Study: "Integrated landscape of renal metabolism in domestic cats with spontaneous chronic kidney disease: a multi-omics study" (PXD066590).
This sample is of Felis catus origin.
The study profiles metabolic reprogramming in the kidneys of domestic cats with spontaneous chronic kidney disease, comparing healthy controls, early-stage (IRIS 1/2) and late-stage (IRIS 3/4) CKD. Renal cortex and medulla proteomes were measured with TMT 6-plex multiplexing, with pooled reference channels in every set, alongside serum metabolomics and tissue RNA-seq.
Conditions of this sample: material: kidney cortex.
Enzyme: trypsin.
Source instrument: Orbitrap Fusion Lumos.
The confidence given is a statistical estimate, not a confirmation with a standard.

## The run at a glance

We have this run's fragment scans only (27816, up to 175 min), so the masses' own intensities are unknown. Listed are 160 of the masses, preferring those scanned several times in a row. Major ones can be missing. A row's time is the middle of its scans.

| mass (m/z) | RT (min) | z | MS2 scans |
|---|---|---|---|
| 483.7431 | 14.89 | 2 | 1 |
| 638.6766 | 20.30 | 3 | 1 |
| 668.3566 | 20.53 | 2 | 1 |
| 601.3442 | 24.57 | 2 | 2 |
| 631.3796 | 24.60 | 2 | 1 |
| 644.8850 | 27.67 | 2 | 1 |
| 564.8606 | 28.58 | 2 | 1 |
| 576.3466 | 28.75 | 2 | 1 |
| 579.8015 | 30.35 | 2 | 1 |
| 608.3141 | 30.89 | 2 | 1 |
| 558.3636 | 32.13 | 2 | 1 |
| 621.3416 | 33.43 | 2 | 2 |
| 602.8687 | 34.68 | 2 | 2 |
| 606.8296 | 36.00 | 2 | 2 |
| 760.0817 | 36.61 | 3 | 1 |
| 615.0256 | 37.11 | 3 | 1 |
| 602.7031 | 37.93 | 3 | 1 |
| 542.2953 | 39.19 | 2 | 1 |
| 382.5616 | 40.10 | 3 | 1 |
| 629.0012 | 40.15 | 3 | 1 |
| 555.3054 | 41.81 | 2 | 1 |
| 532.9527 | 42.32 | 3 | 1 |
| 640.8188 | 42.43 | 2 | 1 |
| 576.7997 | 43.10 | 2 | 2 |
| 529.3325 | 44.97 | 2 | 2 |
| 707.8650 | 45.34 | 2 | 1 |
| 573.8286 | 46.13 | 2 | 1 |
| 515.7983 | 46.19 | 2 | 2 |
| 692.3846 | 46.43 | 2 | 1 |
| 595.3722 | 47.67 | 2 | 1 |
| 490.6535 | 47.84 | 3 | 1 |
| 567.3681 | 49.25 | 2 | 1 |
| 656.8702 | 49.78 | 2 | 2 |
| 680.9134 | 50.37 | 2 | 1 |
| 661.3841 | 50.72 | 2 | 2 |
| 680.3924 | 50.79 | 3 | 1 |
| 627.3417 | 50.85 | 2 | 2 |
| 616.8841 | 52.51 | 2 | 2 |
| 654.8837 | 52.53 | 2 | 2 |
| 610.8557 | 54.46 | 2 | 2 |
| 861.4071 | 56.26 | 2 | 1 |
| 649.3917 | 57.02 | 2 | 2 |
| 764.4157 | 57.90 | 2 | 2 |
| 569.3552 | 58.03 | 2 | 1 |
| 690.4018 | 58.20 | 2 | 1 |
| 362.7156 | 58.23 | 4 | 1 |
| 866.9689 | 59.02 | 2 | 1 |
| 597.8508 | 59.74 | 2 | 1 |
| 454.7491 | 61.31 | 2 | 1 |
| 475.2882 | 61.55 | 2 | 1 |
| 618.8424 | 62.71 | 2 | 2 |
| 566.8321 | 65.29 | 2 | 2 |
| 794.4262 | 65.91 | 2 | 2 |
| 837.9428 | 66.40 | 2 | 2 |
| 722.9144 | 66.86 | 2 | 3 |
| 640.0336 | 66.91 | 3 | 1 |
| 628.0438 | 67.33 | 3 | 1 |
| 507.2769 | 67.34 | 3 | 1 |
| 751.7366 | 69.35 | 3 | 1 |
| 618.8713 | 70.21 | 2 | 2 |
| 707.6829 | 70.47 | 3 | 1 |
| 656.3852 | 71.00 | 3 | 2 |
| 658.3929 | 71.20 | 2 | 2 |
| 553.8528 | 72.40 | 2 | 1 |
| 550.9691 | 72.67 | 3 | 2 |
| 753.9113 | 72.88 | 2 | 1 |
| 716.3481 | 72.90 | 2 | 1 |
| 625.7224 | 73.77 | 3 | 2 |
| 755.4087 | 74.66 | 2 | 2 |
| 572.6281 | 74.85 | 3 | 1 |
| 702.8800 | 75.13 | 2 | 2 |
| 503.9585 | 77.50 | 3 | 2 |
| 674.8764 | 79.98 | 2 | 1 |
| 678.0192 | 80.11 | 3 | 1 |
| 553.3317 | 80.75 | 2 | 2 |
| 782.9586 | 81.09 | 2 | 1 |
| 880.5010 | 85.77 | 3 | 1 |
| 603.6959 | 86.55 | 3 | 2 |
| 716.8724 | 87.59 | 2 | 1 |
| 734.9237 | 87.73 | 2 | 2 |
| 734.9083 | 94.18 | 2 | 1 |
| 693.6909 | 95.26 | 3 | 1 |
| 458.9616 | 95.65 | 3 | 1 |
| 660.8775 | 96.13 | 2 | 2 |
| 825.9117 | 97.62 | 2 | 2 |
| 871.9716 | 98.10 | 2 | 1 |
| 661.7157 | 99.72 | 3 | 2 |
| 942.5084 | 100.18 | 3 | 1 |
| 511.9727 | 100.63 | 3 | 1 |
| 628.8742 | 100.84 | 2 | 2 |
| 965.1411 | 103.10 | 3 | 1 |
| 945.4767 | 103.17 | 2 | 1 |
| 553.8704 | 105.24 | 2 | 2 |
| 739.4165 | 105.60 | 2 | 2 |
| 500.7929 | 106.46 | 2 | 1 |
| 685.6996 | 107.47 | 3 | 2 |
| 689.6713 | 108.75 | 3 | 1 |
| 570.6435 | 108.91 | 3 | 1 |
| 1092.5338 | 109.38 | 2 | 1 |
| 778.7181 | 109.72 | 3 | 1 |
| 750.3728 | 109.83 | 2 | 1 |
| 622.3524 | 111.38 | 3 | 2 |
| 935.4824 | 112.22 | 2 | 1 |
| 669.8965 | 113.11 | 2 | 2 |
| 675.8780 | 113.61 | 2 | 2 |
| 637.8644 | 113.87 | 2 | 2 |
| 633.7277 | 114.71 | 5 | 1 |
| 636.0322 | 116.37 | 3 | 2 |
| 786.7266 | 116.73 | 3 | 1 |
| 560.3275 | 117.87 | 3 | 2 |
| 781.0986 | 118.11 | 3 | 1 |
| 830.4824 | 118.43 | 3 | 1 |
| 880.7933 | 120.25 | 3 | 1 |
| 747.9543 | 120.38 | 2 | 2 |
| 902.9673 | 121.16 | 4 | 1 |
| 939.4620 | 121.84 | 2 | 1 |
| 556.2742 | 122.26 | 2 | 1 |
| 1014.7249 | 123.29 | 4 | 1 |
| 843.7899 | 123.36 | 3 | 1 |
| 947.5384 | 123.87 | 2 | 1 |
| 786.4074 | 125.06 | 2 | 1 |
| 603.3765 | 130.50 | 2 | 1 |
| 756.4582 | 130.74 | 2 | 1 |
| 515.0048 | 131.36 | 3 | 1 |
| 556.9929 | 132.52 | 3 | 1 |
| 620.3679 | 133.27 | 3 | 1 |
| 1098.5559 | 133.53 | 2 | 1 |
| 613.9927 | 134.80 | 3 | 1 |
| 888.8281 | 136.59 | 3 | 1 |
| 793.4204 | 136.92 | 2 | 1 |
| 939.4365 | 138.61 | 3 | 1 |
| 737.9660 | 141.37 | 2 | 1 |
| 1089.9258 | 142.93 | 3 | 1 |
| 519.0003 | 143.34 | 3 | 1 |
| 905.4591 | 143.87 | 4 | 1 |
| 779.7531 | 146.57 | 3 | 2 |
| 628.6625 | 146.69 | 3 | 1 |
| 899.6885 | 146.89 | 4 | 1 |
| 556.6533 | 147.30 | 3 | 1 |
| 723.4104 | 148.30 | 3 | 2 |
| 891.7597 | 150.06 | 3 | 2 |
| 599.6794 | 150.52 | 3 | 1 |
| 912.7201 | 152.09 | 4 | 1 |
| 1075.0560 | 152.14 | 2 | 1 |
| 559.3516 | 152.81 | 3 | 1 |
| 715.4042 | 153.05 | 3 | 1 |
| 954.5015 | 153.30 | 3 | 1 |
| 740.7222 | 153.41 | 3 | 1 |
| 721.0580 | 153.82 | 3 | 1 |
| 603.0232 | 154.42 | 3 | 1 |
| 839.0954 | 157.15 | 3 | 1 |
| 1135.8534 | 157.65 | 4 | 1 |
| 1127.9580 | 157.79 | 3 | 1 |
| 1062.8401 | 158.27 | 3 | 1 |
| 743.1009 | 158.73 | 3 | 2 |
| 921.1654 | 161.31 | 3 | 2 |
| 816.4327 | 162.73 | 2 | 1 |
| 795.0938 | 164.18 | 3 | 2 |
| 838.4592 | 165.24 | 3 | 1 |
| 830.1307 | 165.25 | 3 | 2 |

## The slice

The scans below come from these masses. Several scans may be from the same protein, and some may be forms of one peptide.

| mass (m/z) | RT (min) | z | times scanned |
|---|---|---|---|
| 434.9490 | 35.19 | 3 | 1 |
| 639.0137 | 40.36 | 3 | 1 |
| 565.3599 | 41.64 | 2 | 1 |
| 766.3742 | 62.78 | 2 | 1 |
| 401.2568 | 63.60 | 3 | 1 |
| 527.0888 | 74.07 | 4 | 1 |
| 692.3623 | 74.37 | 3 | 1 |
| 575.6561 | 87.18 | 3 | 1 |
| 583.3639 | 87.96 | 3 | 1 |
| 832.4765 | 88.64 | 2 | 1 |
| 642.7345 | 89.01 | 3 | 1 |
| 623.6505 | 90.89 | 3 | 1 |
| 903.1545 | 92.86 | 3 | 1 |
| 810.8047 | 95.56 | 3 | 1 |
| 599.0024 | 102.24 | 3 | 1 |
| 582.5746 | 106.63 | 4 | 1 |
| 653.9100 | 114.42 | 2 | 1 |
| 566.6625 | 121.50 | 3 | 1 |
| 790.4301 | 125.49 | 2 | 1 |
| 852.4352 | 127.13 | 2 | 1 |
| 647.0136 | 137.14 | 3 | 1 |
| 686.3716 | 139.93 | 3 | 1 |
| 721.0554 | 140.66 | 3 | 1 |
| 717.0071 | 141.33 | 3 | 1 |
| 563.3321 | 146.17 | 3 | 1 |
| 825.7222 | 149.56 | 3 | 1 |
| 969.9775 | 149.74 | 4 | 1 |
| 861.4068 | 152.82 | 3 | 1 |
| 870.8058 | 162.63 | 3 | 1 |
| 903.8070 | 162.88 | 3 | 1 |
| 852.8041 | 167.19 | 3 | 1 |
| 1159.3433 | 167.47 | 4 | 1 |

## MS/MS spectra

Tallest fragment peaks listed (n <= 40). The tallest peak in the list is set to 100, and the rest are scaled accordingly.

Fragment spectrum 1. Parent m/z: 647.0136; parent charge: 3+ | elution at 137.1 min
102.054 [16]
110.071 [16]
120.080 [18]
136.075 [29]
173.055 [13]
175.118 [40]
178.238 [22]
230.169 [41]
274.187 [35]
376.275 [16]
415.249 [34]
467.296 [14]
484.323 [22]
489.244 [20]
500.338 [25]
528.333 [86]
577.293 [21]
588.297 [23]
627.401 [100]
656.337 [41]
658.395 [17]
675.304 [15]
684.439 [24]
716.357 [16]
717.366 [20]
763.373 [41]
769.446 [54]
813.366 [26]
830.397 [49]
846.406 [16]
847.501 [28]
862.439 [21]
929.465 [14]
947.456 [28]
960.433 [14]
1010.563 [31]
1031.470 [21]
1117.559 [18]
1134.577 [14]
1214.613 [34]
Ranking:
1. (tmt)-GWDQNVYYTVPLVR	99%
Protein: NIPSNAP domain-containing protein (NIPSNAP1, A0ABI7ZCK1)
Identified fragments: 830.397: b5, 230.169: cleaved tag, 175.118: y1, 274.187: y2, 415.249: y7-H2O++, 1010.563: y8, 136.075: Y immonium, 847.501: y7, 813.366: b5-NH3, 684.439: y6, 588.297: b3, 484.323: y4, 716.357: b4, 929.465: b6, 467.296: y4-NH3

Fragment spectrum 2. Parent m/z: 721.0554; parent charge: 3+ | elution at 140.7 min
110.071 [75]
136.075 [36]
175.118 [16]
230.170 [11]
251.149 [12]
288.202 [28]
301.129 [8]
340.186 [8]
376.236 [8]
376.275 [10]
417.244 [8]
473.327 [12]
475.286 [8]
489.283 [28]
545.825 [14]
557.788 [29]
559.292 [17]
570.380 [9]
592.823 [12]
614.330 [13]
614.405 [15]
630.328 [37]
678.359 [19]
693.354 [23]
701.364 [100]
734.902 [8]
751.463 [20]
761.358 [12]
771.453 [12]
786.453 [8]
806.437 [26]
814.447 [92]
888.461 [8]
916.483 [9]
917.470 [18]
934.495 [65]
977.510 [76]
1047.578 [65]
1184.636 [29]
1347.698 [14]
Ranking: not identified

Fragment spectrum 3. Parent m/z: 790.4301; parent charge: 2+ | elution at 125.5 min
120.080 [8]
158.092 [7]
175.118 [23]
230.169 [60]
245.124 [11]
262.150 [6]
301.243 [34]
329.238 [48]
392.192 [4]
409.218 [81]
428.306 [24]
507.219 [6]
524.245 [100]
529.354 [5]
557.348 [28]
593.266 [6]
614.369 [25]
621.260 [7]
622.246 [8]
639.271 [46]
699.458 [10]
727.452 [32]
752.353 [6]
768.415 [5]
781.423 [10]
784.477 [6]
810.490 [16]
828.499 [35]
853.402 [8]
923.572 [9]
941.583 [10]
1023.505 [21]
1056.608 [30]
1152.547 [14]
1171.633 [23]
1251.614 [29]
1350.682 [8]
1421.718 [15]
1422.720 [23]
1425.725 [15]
Ranking:
1. (tmt)-VVEGLTIN(deam)DFSR	99%
Protein: Malate dehydrogenase, cytoplasmic (MDH1, Q7YRU4)
Identified fragments: 524.245: y4, 409.218: y3, 230.169: cleaved tag, 329.238: b1, 639.271: y5, 828.499: b6, 301.243: a1, 727.452: b5, 1056.608: b8, 1251.614: y11, 557.348: b3, 614.369: b4, 428.306: b2, 1171.633: b9, 175.118: y1, 1023.505: y9, 810.490: b6-H2O, 1152.547: y10, 245.124: y2-NH3, 941.583: b7, 699.458: a5, 781.423: precursor-H2O++, 923.572: b7-H2O, 622.246: y5-NH3, 853.402: y7, 120.080: F immonium, 158.092: y1-NH3, 621.260: y5-H2O, 507.219: y4-NH3, 262.150: y2, 752.353: y6, 529.354: a3, 392.192: y3-NH3

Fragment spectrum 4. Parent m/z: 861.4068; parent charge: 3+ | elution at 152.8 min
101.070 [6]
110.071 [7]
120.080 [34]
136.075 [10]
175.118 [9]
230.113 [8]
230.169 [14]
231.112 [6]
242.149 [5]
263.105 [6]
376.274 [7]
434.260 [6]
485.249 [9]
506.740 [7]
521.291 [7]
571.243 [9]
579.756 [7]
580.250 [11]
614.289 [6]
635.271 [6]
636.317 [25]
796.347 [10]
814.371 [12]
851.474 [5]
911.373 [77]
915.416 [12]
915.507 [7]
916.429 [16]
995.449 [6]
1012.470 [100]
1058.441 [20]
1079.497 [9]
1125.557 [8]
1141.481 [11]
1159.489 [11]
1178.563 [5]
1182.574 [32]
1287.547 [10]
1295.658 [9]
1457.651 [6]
Ranking:
1. (tmt)-GFSDC(cam)DFTQLGIPTAEEYFR	99%
Protein: Aminoglycoside phosphotransferase domain-containing protein (ACAD10, A0ABI8ACX2)
Identified fragments: 1012.470: y8, 911.373: b6, 120.080: F immonium, 1182.574: y10, 636.317: b4, 1058.441: b7, 230.169: cleaved tag, 814.371: y6, 915.416: y7, 1159.489: b8, 1141.481: b8-H2O, 1287.547: b9, 136.075: Y immonium, 796.347: b5, 175.118: y1, 1295.658: y11, 485.249: y3, 230.113: int TQ, 1125.557: y9, 506.740: y8++, 521.291: b3, 434.260: b2, 1457.651: b11, 101.070: Q immonium, 614.289: y4, 995.449: y8-NH3, 242.149: int QL

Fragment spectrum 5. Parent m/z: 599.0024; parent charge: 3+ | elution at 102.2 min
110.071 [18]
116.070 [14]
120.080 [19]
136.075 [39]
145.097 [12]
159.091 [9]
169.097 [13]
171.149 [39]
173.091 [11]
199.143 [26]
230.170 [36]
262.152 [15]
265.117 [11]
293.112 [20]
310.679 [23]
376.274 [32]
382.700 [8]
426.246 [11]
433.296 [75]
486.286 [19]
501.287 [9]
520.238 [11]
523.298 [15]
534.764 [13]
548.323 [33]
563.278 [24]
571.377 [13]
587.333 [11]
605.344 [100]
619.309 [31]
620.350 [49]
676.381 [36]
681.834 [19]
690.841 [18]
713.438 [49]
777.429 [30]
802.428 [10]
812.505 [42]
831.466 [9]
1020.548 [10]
Ranking:
1. (tmt)-AAEVLVYEAPPPPGR	90%
Protein: Anaphase-promoting complex subunit 2 (TMEM210, A0ABI8AL07)
Identified fragments: 620.350: y6, 713.438: b5, 812.505: b6, 136.075: Y immonium, 230.170: cleaved tag, 310.679: y6++, 262.152: y5++, 523.298: y5, 426.246: y4, 501.287: b3

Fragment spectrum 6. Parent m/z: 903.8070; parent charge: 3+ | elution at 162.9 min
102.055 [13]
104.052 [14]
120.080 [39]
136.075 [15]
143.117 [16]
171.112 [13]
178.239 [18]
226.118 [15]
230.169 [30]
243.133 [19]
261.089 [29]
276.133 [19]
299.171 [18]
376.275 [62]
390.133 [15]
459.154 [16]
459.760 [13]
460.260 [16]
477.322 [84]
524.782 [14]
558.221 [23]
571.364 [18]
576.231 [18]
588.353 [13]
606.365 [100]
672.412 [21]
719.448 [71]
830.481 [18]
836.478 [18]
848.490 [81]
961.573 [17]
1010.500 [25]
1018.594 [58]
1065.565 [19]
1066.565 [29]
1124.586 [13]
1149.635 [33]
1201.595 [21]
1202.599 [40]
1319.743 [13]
Ranking:
1. MEESVIQGLFQQGLMGIEIETK(tmt)	99%
Protein: Short/branched chain specific acyl-CoA dehydrogenase, mitochondrial (ACADSB, A0ABI7X857)
Identified fragments: 606.365: y3, 477.322: y2, 848.490: y5, 719.448: y4, 376.275: y1, 1018.594: y7, 120.080: F immonium, 1149.635: y8, 230.169: cleaved tag, 261.089: b2, 558.221: b5-H2O, 276.133: int FQ, 243.133: int IE, 830.481: y5-H2O, 576.231: b5, 299.171: int IQG, 961.573: y6, 459.154: b4-H2O, 143.117: int GL-CO, 390.133: b3, 104.052: M immonium, 588.353: y3-H2O, 1319.743: y10, 102.055: E immonium, 171.112: int GL

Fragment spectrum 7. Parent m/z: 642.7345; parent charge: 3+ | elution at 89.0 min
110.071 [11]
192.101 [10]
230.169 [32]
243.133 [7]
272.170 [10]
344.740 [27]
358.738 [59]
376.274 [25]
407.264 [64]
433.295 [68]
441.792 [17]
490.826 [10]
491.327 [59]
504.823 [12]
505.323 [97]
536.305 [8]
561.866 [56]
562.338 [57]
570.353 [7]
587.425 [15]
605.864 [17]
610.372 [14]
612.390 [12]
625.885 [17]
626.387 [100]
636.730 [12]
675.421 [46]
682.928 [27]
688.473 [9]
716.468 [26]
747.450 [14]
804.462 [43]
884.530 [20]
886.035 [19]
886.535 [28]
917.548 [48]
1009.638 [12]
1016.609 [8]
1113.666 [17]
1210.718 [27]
Ranking:
1. (tmt)-K(tmt)EPPVLELEGK(tmt)	99%
Protein: Adenylyl cyclase-associated protein (CAP1, A0ABI8AJ08)
Identified fragments: 626.387: b7++, 505.323: b5++, 433.295: y2, 407.264: b3++, 358.738: b2++, 562.338: y3, 561.866: b6++, 917.548: y6, 675.421: y4, 804.462: y5, 230.169: cleaved tag, 1210.718: y9, 682.928: b8++, 716.468: b2, 376.274: y1, 1113.666: y8, 605.864: y9++, 587.425: b1, 747.450: b9++, 636.730: precursor-H2O+++, 1009.638: b5, 688.473: a2, 536.305: int PPVLE, 1016.609: y7, 243.133: int LE

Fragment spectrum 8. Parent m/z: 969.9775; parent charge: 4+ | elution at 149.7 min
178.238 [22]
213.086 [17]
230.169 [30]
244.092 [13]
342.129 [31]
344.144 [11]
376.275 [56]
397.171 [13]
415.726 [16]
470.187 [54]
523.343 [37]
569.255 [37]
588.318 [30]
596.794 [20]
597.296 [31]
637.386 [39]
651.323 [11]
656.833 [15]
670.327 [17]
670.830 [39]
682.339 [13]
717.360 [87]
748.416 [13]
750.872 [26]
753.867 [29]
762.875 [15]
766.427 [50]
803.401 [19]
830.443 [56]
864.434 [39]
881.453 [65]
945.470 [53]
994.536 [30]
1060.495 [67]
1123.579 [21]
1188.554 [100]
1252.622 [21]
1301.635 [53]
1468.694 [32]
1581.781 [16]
Ranking:
1. (tmt)-AGTEELDDQIQANLPDEQVLSEEEIDENFK(tmt)	99%
Protein: Calpain-1 catalytic subunit (IARS1, A0ABI7ZY33)
Identified fragments: 1188.554: b9, 717.360: b5, 1060.495: b8, 881.453: y5, 830.443: b6, 376.275: y1, 470.187: int PDEQ, 945.470: b7, 1301.635: b10, 766.427: y4, 637.386: y3, 864.434: y5-NH3, 523.343: y2, 569.255: int PDEQV, 1468.694: y10, 342.129: int PDE, 230.169: cleaved tag, 588.318: b4, 994.536: y6, 1252.622: y8, 1123.579: y7, 213.086: int PD, 1581.781: y11, 244.092: int DQ, 748.416: y4-H2O, 682.339: int PDEQVL, 344.144: int LDD

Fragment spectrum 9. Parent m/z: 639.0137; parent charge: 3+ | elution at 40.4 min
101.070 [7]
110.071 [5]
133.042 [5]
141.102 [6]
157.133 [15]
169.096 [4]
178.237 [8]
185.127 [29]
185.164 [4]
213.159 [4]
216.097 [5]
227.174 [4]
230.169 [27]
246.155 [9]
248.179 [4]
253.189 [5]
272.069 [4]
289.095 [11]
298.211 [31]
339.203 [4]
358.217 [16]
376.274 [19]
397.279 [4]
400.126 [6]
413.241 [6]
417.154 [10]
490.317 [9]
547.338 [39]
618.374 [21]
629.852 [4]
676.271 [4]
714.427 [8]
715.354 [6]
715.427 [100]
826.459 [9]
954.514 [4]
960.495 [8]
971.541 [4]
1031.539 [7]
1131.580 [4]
Ranking:
1. ALLVTASQC(cam)QQPAGNK(tmt)	99%
Protein: Adenylyl cyclase-associated protein (CAP1, A0ABI8AJ08)
Identified fragments: 715.427: y5, 547.338: y3, 298.211: b3, 185.127: b2, 230.169: cleaved tag, 618.374: y4, 376.274: y1, 358.217: y5++, 157.133: a2, 289.095: int QC(cam), 417.154: int QC(cam)Q, 490.317: y2, 826.459: y6-NH3, 101.070: Q immonium, 141.102: int PA-CO, 216.097: int SQ, 133.042: C(cam) immonium, 185.164: int LV-CO, 169.096: int PA, 954.514: y7-NH3, 1131.580: y8, 397.279: b4, 213.159: int LV, 227.174: int LL, 971.541: y7

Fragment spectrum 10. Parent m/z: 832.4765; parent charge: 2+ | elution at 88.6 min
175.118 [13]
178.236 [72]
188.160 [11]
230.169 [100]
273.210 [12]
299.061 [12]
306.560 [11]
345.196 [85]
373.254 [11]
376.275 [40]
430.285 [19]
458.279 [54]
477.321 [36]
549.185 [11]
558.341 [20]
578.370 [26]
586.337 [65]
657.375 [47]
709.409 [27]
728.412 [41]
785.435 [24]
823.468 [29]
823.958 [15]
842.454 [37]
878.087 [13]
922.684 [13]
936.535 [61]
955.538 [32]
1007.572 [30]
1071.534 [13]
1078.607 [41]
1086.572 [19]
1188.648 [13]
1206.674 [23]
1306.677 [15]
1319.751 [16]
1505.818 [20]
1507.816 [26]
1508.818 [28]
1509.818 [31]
Ranking:
1. (tmt)-DIQAAGGIMTTK(tmt)	99%
Protein: Glutathione hydrolase (GGT1, A0ABI7Z0N0)
Identified fragments: 230.169: cleaved tag, 345.196: b1, 586.337: b3, 936.535: y7, 458.279: b2, 657.375: b4, 728.412: b5, 1078.607: y9, 376.275: y1, 842.454: b7, 477.321: y2, 955.538: b8, 1007.572: y8, 823.468: precursor-H2O++, 709.409: y4, 578.370: y3, 785.435: b6, 1206.674: y10, 558.341: a3, 1086.572: b9, 430.285: a2, 1319.751: y11, 823.958: precursor-NH3++, 1188.648: y10-H2O

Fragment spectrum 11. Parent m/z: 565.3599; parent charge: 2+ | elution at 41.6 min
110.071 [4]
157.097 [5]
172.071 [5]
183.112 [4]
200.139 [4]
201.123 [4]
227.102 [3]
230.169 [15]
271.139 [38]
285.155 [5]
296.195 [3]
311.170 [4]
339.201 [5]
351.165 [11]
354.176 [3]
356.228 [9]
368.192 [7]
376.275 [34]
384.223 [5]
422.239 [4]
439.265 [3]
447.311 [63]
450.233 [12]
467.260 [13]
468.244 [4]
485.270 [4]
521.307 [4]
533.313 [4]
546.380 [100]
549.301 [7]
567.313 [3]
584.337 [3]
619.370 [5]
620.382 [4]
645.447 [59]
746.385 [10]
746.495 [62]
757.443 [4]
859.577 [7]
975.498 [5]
Ranking: no confident match

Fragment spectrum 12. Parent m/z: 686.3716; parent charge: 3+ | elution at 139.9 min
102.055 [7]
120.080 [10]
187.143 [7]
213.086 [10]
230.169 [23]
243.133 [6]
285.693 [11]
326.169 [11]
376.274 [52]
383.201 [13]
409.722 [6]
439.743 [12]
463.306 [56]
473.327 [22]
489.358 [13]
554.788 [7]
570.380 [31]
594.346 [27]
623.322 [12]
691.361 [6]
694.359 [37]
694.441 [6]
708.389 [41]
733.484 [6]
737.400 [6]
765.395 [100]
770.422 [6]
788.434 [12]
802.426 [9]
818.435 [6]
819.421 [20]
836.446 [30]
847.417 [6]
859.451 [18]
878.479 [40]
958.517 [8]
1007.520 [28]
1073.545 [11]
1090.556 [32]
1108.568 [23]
Ranking:
1. (tmt)-TYEAALETIQNMSK(tmt)	99%
Protein: PCI domain-containing protein (PSMD11, A0ABI7XZ17)
Identified fragments: 765.395: b5, 463.306: y2, 376.274: y1, 708.389: y4, 878.479: b6, 694.359: b4, 1090.556: b8-H2O, 836.446: y5, 1007.520: b7, 594.346: y3, 230.169: cleaved tag, 1108.568: b8, 819.421: y5-NH3, 623.322: b3, 102.055: E immonium, 737.400: a5, 691.361: y4-NH3, 243.133: int LE, 818.435: y5-H2O, 409.722: y5-H2O++
Probable second peptide in the scan: (tmt)-ILC(cam)GEGVDTLSLPPK(tmt), 3+, precursor 686.40. Ions: 473.327: y2, 570.380: y3, 802.426: b5, 859.451: b6, 958.517: b7, 1073.545: b8

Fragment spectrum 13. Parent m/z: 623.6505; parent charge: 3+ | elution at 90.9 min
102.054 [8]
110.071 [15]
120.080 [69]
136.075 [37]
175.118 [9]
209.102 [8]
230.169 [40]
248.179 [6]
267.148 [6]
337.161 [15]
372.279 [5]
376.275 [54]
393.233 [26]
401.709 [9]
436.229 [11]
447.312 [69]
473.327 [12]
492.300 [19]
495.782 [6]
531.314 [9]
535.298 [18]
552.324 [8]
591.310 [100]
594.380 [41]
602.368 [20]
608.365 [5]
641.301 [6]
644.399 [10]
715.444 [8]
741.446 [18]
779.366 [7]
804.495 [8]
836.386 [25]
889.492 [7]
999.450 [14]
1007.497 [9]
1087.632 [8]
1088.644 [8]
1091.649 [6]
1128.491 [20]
Ranking:
1. AHQVVEDGYEFFAK(tmt)	99%
Protein: Serine/threonine-protein phosphatase (PPP1CB, A0ABI7XAS6)
Identified fragments: 447.312: y2, 120.080: F immonium, 376.275: y1, 594.380: y3, 230.169: cleaved tag, 136.075: Y immonium, 836.386: b8, 1128.491: b10, 535.298: b5, 741.446: y4, 337.161: b3, 110.071: H immonium, 999.450: b9, 436.229: b4, 209.102: b2, 102.054: E immonium, 779.366: b7

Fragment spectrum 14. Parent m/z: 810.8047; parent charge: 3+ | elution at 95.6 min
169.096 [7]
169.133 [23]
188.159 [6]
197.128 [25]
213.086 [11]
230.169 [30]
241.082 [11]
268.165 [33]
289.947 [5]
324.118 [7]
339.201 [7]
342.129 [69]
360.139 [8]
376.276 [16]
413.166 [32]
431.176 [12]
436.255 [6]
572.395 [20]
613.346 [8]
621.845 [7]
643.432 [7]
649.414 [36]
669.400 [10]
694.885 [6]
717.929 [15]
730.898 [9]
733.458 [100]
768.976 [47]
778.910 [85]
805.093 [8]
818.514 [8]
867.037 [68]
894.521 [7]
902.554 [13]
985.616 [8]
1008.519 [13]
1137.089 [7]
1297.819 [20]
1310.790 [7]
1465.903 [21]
Ranking:
1. (ac)-SETAPVAPVAPAPAEK(tmt)APVK(tmt)	99%
Protein: a variant or close relative of H15 domain-containing protein (H1-4, A0ABI7XXE7)
Identified fragments: 733.458: y10++, 342.129: b3-H2O, 867.037: y13++, 768.976: y11++, 649.414: y8++, 268.165: int APV, 413.166: b4-H2O, 230.169: cleaved tag, 197.128: int PV, 169.133: int PV-CO, 1465.903: y10, 572.395: y3, 1297.819: y8, 376.276: y1, 902.554: y14++, 431.176: b4, 241.082: b2-H2O, 818.514: y12++, 360.139: b3, 643.432: y4, 339.201: int APVA, 169.096: int AP, 436.255: int PVAPA

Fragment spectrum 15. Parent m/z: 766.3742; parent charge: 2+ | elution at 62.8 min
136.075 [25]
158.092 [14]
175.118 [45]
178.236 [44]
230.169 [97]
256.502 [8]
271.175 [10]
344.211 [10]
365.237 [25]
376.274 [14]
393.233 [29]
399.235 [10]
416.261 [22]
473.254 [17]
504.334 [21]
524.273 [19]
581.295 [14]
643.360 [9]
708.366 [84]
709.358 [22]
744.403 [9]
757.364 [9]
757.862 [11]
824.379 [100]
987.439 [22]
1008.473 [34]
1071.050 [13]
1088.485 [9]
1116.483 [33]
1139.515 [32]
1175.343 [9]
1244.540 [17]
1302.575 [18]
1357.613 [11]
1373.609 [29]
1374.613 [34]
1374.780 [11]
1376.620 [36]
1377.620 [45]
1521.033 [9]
Ranking:
1. (tmt)-YMGQDYEQLR	99%
Protein: Calpain-1 catalytic subunit (IARS1, A0ABI7ZY33)
Identified fragments: 824.379: b5, 230.169: cleaved tag, 708.366: y5, 175.118: y1, 1008.473: y8, 1116.483: b7, 1139.515: y9, 393.233: b1, 365.237: a1, 136.075: Y immonium, 709.358: b4, 987.439: b6, 416.261: y3, 524.273: b2, 1244.540: b8, 158.092: y1-NH3, 581.295: b3, 757.862: precursor-NH3++, 271.175: y2-NH3, 399.235: y3-NH3, 1088.485: a7, 757.364: precursor-H2O++

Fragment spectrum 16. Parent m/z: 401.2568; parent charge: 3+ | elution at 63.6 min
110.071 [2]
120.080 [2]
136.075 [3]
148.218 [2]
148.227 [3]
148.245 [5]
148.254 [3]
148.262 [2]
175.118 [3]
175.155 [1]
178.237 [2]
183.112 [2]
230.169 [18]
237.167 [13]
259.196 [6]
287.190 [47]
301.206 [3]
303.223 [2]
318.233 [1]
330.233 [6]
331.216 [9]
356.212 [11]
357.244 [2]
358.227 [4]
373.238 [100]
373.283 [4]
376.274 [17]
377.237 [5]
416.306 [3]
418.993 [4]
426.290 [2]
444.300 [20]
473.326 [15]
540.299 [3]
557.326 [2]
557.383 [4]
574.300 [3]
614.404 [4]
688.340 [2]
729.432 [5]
Ranking:
1. (tmt)-TLLGDPK(tmt)	98%
Protein: Glutathione hydrolase (GGT1, A0ABI7Z0N0)
Identified fragments: 444.300: b2, 230.169: cleaved tag, 376.274: y1, 473.326: y2, 237.167: y2++, 331.216: b1, 729.432: b5, 557.383: b3, 614.404: b4, 416.306: a2, 303.223: a1, 426.290: b2-H2O

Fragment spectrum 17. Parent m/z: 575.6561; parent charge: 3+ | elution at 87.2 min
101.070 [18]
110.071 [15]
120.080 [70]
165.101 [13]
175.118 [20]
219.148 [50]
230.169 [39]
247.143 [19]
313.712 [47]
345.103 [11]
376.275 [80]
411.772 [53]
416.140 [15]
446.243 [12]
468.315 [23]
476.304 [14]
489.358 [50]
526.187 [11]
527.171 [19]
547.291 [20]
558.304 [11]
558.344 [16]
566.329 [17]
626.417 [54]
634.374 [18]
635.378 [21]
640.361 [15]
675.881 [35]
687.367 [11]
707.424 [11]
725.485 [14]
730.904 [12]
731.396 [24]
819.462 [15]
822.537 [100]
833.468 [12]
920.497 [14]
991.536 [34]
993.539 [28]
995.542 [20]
Ranking:
1. VFQADNDLPVHLK(tmt)	99%
Protein: Cytochrome c oxidase subunit 7A1, mitochondrial (SAMD13, A0ABI7ZTB0)
Identified fragments: 822.537: y5, 376.275: y1, 120.080: F immonium, 626.417: y3, 411.772: y5++, 489.358: y2, 219.148: a2, 313.712: y3++, 230.169: cleaved tag, 675.881: y10++, 731.396: y11-NH3++, 468.315: y6++, 247.143: b2, 101.070: Q immonium, 640.361: y9++, 416.140: int ADND, 110.071: H immonium, 725.485: y4, 730.904: y11-H2O++, 446.243: b4, 345.103: int DND

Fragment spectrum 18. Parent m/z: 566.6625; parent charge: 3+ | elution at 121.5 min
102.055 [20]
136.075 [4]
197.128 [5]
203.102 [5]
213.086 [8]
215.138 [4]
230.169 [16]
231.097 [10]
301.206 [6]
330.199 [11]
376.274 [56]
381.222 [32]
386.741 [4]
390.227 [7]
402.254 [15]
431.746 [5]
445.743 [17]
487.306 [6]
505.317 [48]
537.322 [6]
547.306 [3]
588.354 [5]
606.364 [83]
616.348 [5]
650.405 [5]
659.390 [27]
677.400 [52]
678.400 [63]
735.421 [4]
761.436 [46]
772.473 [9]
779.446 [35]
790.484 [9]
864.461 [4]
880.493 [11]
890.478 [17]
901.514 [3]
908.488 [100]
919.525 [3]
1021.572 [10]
Ranking:
1. (tmt)-ATYLTELATEK(tmt)	99%
Protein: Short/branched chain specific acyl-CoA dehydrogenase, mitochondrial (ACADSB, A0ABI7X857)
Identified fragments: 908.488: b6, 606.364: y3, 678.400: b4, 376.274: y1, 677.400: y4, 505.317: y2, 761.436: b5-H2O, 779.446: b5, 659.390: y4-H2O, 102.055: E immonium, 890.478: b6-H2O, 230.169: cleaved tag, 402.254: b2, 880.493: a6, 330.199: y4-H2O++, 231.097: int TE, 1021.572: b7, 790.484: y5, 772.473: y5-H2O, 213.086: int TE-H2O, 487.306: y2-H2O, 537.322: a3, 301.206: b1, 203.102: int TE-CO, 588.354: y3-H2O, 650.405: a4, 197.128: int LT-H2O, 386.741: y5-H2O++, 215.138: int LT, 136.075: Y immonium, 547.306: b3-H2O, 919.525: y6, 901.514: y6-H2O

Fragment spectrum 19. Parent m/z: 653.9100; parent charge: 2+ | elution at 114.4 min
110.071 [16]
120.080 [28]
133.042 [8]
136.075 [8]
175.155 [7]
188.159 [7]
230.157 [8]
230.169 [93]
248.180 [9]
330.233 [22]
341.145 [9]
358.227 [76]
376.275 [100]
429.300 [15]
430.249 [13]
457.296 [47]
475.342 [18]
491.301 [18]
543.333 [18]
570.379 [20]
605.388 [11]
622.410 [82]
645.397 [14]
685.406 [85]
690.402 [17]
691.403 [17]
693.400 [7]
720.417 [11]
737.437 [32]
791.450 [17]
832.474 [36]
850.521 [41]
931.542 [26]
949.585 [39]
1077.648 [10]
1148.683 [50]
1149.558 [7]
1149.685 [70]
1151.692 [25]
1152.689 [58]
Ranking:
1. (tmt)-QVLDFVK(tmt)	99%
Protein: FERM, ARHGEF and pleckstrin domain-containing protein 1 (FARP1, A0ABI7YJ78)
Identified fragments: 376.275: y1, 230.169: cleaved tag, 685.406: b4, 622.410: y3, 358.227: b1, 457.296: b2, 850.521: y5, 949.585: y6, 832.474: b5, 737.437: y4, 120.080: F immonium, 931.542: b6, 330.233: a1, 570.379: b3, 475.342: y2, 429.300: a2, 645.397: precursor-NH3++, 605.388: y3-NH3, 720.417: y4-NH3

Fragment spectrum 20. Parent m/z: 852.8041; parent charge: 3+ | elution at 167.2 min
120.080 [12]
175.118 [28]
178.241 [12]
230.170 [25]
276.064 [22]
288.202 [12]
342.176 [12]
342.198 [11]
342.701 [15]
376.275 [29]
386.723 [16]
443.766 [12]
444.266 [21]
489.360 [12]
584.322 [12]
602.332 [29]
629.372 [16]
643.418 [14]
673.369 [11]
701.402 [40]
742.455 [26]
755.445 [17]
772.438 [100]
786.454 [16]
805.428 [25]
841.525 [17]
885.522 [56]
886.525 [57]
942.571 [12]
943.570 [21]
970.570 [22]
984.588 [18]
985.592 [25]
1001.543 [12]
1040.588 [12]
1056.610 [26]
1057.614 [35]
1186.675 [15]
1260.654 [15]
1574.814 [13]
Ranking:
1. (tmt)-VDASVALVC(cam)DLQNTVINNLIR	99%
Protein: Short/branched chain specific acyl-CoA dehydrogenase, mitochondrial (ACADSB, A0ABI7X857)
Identified fragments: 772.438: b6, 886.525: b7 13C, 885.522: b7, 701.402: b5, 602.332: b4, 175.118: y1, 742.455: y6, 1056.610: y9, 230.170: cleaved tag, 276.064: int C(cam)D, 444.266: b2, 984.588: b8, 841.525: y7, 629.372: y5, 584.322: b4-H2O, 288.202: y2, 942.571: y8, 342.176: int INN

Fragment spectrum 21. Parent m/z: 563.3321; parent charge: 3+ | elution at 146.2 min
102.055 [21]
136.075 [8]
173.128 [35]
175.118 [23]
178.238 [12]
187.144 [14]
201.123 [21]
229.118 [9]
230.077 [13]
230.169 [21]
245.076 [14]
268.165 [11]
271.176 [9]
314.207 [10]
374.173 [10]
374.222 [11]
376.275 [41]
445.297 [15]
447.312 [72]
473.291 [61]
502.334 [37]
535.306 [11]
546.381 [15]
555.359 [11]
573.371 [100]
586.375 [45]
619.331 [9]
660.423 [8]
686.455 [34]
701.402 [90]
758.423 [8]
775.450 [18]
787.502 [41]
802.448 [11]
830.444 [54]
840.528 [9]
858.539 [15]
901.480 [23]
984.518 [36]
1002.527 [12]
Ranking:
1. (tmt)-SGVLDEATIATILR	99%
Protein: Serine/threonine-protein kinase OSR1 (OXSR1, A0ABI7WPD7)
Identified fragments: 573.371: y5, 701.402: b5, 473.291: b3, 830.444: b6, 586.375: b4, 787.502: y7, 502.334: y4, 984.518: b8-H2O, 686.455: y6, 901.480: b7, 175.118: y1, 230.169: cleaved tag, 201.123: int LD-CO, 102.055: E immonium, 445.297: a3, 858.539: y8, 245.076: int DE, 1002.527: b8, 802.448: a6, 555.359: y5-H2O, 374.222: b2, 229.118: int LD, 840.528: y8-H2O, 271.176: y2-NH3

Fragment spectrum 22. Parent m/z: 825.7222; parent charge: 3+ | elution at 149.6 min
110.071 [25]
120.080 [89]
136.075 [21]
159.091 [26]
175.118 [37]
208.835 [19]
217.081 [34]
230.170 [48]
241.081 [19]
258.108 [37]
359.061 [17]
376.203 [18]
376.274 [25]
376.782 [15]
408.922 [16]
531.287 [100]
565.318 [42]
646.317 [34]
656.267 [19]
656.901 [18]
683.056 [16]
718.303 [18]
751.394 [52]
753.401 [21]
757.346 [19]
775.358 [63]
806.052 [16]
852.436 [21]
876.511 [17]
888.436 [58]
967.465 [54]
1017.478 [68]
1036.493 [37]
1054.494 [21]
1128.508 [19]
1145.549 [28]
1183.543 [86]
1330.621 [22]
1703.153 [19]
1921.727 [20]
Ranking:
1. (tmt)-FSTWTDSEFQELEDGGLER	99%
Protein: Epoxide hydrolase N-terminal domain-containing protein (EPHX1, A0ABI7WRD4)
Identified fragments: 531.287: y5, 120.080: F immonium, 1183.543: b8, 1017.478: y9, 775.358: y7, 888.436: y8, 967.465: b6, 751.394: b4, 230.170: cleaved tag, 565.318: b3, 175.118: y1, 258.108: int QE, 1036.493: b7-H2O, 217.081: int TD, 646.317: y6, 1145.549: y10, 159.091: W immonium, 1330.621: b9, 1054.494: b7, 852.436: b5, 757.346: y7-H2O, 1128.508: y10-NH3

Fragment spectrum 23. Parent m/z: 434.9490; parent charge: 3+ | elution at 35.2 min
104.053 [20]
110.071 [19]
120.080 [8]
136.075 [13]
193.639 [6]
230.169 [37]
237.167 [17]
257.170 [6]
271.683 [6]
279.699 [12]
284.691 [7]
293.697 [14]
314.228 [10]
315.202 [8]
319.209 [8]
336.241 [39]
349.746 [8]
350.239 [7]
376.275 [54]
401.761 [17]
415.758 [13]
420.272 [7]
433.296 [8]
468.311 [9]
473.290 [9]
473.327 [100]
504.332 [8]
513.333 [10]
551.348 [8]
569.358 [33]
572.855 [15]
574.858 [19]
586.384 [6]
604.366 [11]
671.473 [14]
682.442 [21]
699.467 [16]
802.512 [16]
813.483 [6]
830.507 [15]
Ranking:
1. (tmt)-RVTIMPK(tmt)	99%
Protein: Core Histone H2A/H2B/H3 domain-containing protein (A0ABI7YTW4)
Identified fragments: 473.327: y2, 376.275: y1, 230.169: cleaved tag, 569.358: b3-NH3, 682.442: b4-NH3, 104.053: M immonium, 237.167: y2++, 802.512: a5, 699.467: b4, 830.507: b5, 293.697: b3++, 671.473: a4, 415.758: b5++, 604.366: y3, 468.311: b2-NH3, 284.691: b3-H2O++, 350.239: b4++, 813.483: b5-NH3, 586.384: b3, 193.639: b1++

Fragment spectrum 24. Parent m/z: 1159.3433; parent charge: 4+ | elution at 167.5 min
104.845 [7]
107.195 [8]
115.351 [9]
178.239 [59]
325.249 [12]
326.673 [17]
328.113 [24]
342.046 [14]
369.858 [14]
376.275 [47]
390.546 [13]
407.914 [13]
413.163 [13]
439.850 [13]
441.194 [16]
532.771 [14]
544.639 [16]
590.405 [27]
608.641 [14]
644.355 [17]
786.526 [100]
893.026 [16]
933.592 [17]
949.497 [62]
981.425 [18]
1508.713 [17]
Ranking:
1. (tmt)-DIWFGTPEGEFVSMGIISDGNPYGVPDDLLYSFPVTIK(tmt)	60%
Protein: Malate dehydrogenase, cytoplasmic (MDH1, Q7YRU4), if the peptide is right
Identified fragments: 786.526: y5, 949.497: b6, 376.275: y1, 590.405: y3, 328.113: int PDD, 1508.713: b11, 933.592: y6, 644.355: b3, 441.194: int PDDL, 413.163: int PEGE

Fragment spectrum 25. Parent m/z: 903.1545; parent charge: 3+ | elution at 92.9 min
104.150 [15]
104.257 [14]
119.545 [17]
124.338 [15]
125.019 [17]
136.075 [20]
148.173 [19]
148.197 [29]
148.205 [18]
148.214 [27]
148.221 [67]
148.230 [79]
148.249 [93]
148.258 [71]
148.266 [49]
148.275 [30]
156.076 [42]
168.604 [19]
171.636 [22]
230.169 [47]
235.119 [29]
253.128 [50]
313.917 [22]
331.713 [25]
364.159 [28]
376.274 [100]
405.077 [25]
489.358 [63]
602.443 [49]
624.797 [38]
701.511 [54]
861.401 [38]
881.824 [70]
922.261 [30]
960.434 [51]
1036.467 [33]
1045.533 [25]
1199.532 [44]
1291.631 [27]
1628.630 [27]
Ranking: not identified

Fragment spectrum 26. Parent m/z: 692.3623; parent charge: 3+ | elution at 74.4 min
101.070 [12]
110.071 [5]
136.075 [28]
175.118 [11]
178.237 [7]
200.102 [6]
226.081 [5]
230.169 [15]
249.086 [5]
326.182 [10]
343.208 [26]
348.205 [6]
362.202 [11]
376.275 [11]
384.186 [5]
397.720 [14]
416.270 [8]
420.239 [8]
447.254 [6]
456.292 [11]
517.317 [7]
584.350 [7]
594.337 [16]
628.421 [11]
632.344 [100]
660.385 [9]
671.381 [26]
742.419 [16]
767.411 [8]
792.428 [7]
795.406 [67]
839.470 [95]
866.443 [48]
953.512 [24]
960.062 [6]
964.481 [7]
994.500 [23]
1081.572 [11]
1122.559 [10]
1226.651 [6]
Ranking:
1. (tmt)-SVTDYAQQNPASQLPAR	99%
Protein: a variant or close relative of Unconventional myosin-VI (MYO6, A0ABI7XDY8)
Identified fragments: 632.344: b4, 839.470: y8, 795.406: b5, 866.443: b6, 136.075: Y immonium, 343.208: y3, 671.381: y6, 953.512: y9, 994.500: b7, 742.419: y7, 230.169: cleaved tag, 101.070: Q immonium, 1081.572: y10, 175.118: y1, 456.292: y4, 1122.559: b8, 326.182: y3-NH3, 767.411: a5, 420.239: y8++, 416.270: b2, 517.317: b3, 584.350: y5, 200.102: int AQ, 384.186: int PASQ

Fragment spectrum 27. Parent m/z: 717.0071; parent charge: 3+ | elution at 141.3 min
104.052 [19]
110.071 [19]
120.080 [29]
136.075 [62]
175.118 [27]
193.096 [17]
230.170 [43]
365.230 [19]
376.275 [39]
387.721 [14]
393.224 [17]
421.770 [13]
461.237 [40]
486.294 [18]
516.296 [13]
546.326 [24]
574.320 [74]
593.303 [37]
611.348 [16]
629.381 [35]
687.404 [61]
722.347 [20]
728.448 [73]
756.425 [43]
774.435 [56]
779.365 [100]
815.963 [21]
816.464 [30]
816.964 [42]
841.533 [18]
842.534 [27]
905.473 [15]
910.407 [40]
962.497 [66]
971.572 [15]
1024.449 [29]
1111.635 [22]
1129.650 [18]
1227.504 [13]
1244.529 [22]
Ranking:
1. (tmt)-AC(cam)LISMGYNMGEAEFAR	99%
Protein: Actinin alpha 1 (ACTN1, A0ABI8ADT8)
Identified fragments: 779.365: y7, 574.320: b3, 962.497: b7, 136.075: Y immonium, 687.404: b4, 774.435: b5, 230.170: cleaved tag, 756.425: b5-H2O, 910.407: y8, 461.237: b2, 593.303: y5, 1024.449: y9, 120.080: F immonium, 175.118: y1, 546.326: a3, 1244.529: y11, 722.347: y6, 104.052: M immonium, 393.224: y3, 905.473: b6, 1227.504: y11-NH3

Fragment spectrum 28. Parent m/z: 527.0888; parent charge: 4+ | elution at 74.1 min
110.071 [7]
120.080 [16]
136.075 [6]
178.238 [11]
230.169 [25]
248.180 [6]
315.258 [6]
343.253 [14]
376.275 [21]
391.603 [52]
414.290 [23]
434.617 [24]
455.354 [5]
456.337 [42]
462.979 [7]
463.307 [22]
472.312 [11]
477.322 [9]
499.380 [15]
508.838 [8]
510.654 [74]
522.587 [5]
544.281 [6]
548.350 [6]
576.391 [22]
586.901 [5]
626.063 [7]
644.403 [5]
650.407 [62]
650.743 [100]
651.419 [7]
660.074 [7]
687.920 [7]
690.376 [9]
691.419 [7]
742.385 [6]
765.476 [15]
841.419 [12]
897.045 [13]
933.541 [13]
Ranking:
1. (tmt)-K(tmt)LK(tmt)DELDISK(tmt)	99%
Protein: B-cell receptor-associated protein (BCAP31, A0ABI7VTQ7)
Identified fragments: 510.654: b7+++, 391.603: b4+++, 230.169: cleaved tag, 434.617: b5+++, 576.391: y3, 463.307: y2, 376.275: y1, 765.476: b7++, 933.541: y6, 472.312: b6+++, 691.419: y4, 651.419: b5++, 548.350: b8+++, 522.587: precursor-H2O++++, 586.901: b4++

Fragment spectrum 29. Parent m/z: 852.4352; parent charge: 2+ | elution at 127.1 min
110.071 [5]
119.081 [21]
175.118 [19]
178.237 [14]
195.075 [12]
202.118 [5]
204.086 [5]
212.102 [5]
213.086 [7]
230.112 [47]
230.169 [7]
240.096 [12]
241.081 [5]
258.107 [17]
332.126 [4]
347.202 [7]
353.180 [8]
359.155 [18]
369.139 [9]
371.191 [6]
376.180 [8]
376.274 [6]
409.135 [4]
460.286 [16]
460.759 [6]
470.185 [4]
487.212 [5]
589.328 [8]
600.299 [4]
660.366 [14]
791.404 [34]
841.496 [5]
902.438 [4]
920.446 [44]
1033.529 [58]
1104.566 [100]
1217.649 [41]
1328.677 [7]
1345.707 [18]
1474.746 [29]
Ranking: no reliable match

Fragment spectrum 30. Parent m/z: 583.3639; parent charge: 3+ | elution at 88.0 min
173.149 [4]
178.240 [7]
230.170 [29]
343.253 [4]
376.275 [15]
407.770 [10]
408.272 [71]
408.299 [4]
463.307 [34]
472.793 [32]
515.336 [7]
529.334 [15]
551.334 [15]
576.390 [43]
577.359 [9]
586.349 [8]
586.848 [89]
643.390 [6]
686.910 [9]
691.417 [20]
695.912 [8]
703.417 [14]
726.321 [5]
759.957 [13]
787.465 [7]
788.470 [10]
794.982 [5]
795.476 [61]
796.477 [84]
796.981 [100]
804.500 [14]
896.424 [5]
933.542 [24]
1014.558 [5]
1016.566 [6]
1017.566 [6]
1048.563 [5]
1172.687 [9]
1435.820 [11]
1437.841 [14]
Against scan 28, this peptide measures about 357.26 Da lighter. The peaks in common include that scan's y1, y2, y3, y4 and y6. Moved by the same mass, divided by the ion's charge: scan 28's b4++ to 408.272 (b3++ here), b5++ to 472.793 (b4++ here), b7++ to 586.848 (b6++ here).
Ranking:
1. (tmt)-LK(tmt)DELDISK(tmt)	99%
Protein: B-cell receptor-associated protein (BCAP31, A0ABI7VTQ7)
Identified fragments: 586.848: b6++, 408.272: b3++, 576.390: y3, 463.307: y2, 472.793: b4++, 230.170: cleaved tag, 933.542: y6, 691.417: y4, 529.334: b5++, 376.275: y1, 804.500: y5, 703.417: y8++, 577.359: precursor-H2O+++, 1172.687: b6, 686.910: b8++, 643.390: b7++, 1048.563: y7, 343.253: b1

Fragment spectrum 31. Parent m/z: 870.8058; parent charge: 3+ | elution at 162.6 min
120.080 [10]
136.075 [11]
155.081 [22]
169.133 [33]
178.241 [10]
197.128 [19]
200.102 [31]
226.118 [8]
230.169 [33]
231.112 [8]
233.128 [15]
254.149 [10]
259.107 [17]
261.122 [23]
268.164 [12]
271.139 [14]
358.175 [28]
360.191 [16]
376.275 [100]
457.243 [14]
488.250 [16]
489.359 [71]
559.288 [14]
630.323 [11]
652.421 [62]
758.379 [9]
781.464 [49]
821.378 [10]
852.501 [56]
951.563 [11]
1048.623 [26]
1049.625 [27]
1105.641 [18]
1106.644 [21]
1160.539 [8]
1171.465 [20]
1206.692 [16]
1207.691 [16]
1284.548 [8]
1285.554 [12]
Ranking:
1. AGAAPYVQAFDSLLTGPVAEYLK(tmt)	99%
Protein: Adenylyl cyclase-associated protein (CAP1, A0ABI8AJ08)
Identified fragments: 376.275: y1, 489.359: y2, 652.421: y3, 852.501: y5, 781.464: y4, 230.169: cleaved tag, 169.133: int PV-CO, 200.102: b3, 1049.625: y7 13C, 1048.623: y7, 261.122: int PY, 155.081: int GP, 1106.644: y8 13C, 197.128: int PV, 1105.641: y8, 1207.691: y9 13C, 360.191: int PYV, 488.250: int PYVQ, 1206.692: y9, 233.128: int PY-CO, 559.288: int PYVQA, 271.139: b4, 268.164: int PVA, 136.075: Y immonium, 951.563: y6, 630.323: b7, 120.080: F immonium, 254.149: int GPV, 758.379: b8, 1160.539: b12-H2O

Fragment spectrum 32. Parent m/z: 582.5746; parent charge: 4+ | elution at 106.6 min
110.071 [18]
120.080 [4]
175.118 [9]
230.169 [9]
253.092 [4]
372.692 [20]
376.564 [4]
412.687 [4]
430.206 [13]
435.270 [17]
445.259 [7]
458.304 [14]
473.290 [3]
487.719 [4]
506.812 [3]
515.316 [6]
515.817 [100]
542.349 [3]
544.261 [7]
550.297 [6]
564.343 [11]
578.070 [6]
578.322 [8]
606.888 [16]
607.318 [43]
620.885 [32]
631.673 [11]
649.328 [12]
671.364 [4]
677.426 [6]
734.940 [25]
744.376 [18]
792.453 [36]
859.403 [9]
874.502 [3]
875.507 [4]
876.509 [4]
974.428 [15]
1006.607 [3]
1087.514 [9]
Ranking:
1. (tmt)-AGSLK(tmt)DPLLDDHGDFIR	99%
Protein: Unconventional myosin-VI (MYO6, A0ABI7XDY8)
Identified fragments: 515.817: b6++, 607.318: y5, 792.453: b11++, 620.885: b8++, 734.940: b10++, 372.692: y6++, 744.376: y6, 110.071: H immonium, 435.270: y3, 974.428: y8, 458.304: b5++, 430.206: y7++, 649.328: y11++, 564.343: b7++, 631.673: b14+++, 230.169: cleaved tag, 1087.514: y9, 859.403: y7, 175.118: y1, 578.322: precursor-NH3++++, 445.259: b3, 544.261: y9++, 677.426: b9++, 550.297: y4, 578.070: precursor-H2O++++, 253.092: int DH, 487.719: y8++, 120.080: F immonium, 473.290: int K(tmt)D, 506.812: b6-H2O++

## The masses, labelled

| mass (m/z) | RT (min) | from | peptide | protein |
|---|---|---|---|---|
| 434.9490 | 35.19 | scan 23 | (tmt)-RVTIMPK(tmt) | Core Histone H2A/H2B/H3 domain-containing protein (A0ABI7YTW4) |
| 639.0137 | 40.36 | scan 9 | ALLVTASQC(cam)QQPAGNK(tmt) | CAP1 |
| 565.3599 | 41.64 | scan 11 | unlabelled | - |
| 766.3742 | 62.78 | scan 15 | (tmt)-YMGQDYEQLR | IARS1 |
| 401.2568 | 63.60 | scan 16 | (tmt)-TLLGDPK(tmt) | GGT1 |
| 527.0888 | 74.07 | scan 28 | (tmt)-K(tmt)LK(tmt)DELDISK(tmt) | BCAP31 |
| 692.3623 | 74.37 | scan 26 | (tmt)-SVTDYAQQNPASQLPAR | a variant or close relative of MYO6 |
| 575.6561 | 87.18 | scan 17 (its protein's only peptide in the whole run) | VFQADNDLPVHLK(tmt) | SAMD13 (rests on one peptide) |
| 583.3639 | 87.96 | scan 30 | (tmt)-LK(tmt)DELDISK(tmt) | BCAP31 |
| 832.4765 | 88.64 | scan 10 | (tmt)-DIQAAGGIMTTK(tmt) | GGT1 |
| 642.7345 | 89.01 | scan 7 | (tmt)-K(tmt)EPPVLELEGK(tmt) | CAP1 |
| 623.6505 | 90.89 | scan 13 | AHQVVEDGYEFFAK(tmt) | PPP1CB |
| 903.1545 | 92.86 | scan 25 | unlabelled | - |
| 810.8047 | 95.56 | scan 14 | (ac)-SETAPVAPVAPAPAEK(tmt)APVK(tmt) | a variant or close relative of H1-4 |
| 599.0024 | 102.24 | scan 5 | (tmt)-AAEVLVYEAPPPPGR | TMEM210 |
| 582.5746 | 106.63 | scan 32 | (tmt)-AGSLK(tmt)DPLLDDHGDFIR | MYO6 |
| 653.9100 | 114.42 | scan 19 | (tmt)-QVLDFVK(tmt) | FARP1 |
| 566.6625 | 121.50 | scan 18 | (tmt)-ATYLTELATEK(tmt) | ACADSB |
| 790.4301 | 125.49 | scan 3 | (tmt)-VVEGLTIN(deam)DFSR | MDH1 |
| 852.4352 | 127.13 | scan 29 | unlabelled | - |
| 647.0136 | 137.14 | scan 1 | (tmt)-GWDQNVYYTVPLVR | NIPSNAP1 |
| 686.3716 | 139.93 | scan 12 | (tmt)-TYEAALETIQNMSK(tmt) | PSMD11 |
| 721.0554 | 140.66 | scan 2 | unlabelled | - |
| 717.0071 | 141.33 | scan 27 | (tmt)-AC(cam)LISMGYNMGEAEFAR | ACTN1 |
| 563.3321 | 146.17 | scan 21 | (tmt)-SGVLDEATIATILR | OXSR1 |
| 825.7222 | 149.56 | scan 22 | (tmt)-FSTWTDSEFQELEDGGLER | EPHX1 |
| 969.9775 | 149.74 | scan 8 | (tmt)-AGTEELDDQIQANLPDEQVLSEEEIDENFK(tmt) | IARS1 |
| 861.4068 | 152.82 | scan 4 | (tmt)-GFSDC(cam)DFTQLGIPTAEEYFR | ACAD10 |
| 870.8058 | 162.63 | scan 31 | AGAAPYVQAFDSLLTGPVAEYLK(tmt) | CAP1 |
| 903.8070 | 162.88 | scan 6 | MEESVIQGLFQQGLMGIEIETK(tmt) | ACADSB |
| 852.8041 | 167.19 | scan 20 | (tmt)-VDASVALVC(cam)DLQNTVINNLIR | ACADSB |
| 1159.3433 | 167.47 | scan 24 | (tmt)-DIWFGTPEGEFVSMGIISDGNPYGVPDDLLYSFPVTIK(tmt) (uncertain) | MDH1, if the peptide is right |

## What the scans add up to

- Scans 6, 18 and 20: 3 peptides of Short/branched chain specific acyl-CoA dehydrogenase, mitochondrial (ACADSB, A0ABI7X857). These scans cover residues 125-146, 167-187 and 196-206 of its 468 residues.
- Scans 7, 9 and 31: 3 peptides of Adenylyl cyclase-associated protein (CAP1, A0ABI8AJ08). These scans cover residues 42-64, 89-104 and 321-331 of its 479 residues.
- Scans 8 and 15: 2 peptides of Calpain-1 catalytic subunit (IARS1, A0ABI7ZY33). These scans cover residues 123-132 and 607-636 of its 802 residues.
- Scans 10 and 16: 2 peptides of Glutathione hydrolase (GGT1, A0ABI7Z0N0). These scans cover residues 239-250 and 327-333 of its 568 residues.
- Scans 26 and 32: 2 peptides of Unconventional myosin-VI (MYO6, A0ABI7XDY8) or of its close relatives.
- Scans 28 and 30: 2 peptides of B-cell receptor-associated protein (BCAP31, A0ABI7VTQ7). These scans cover residues 307-316 of its 363 residues.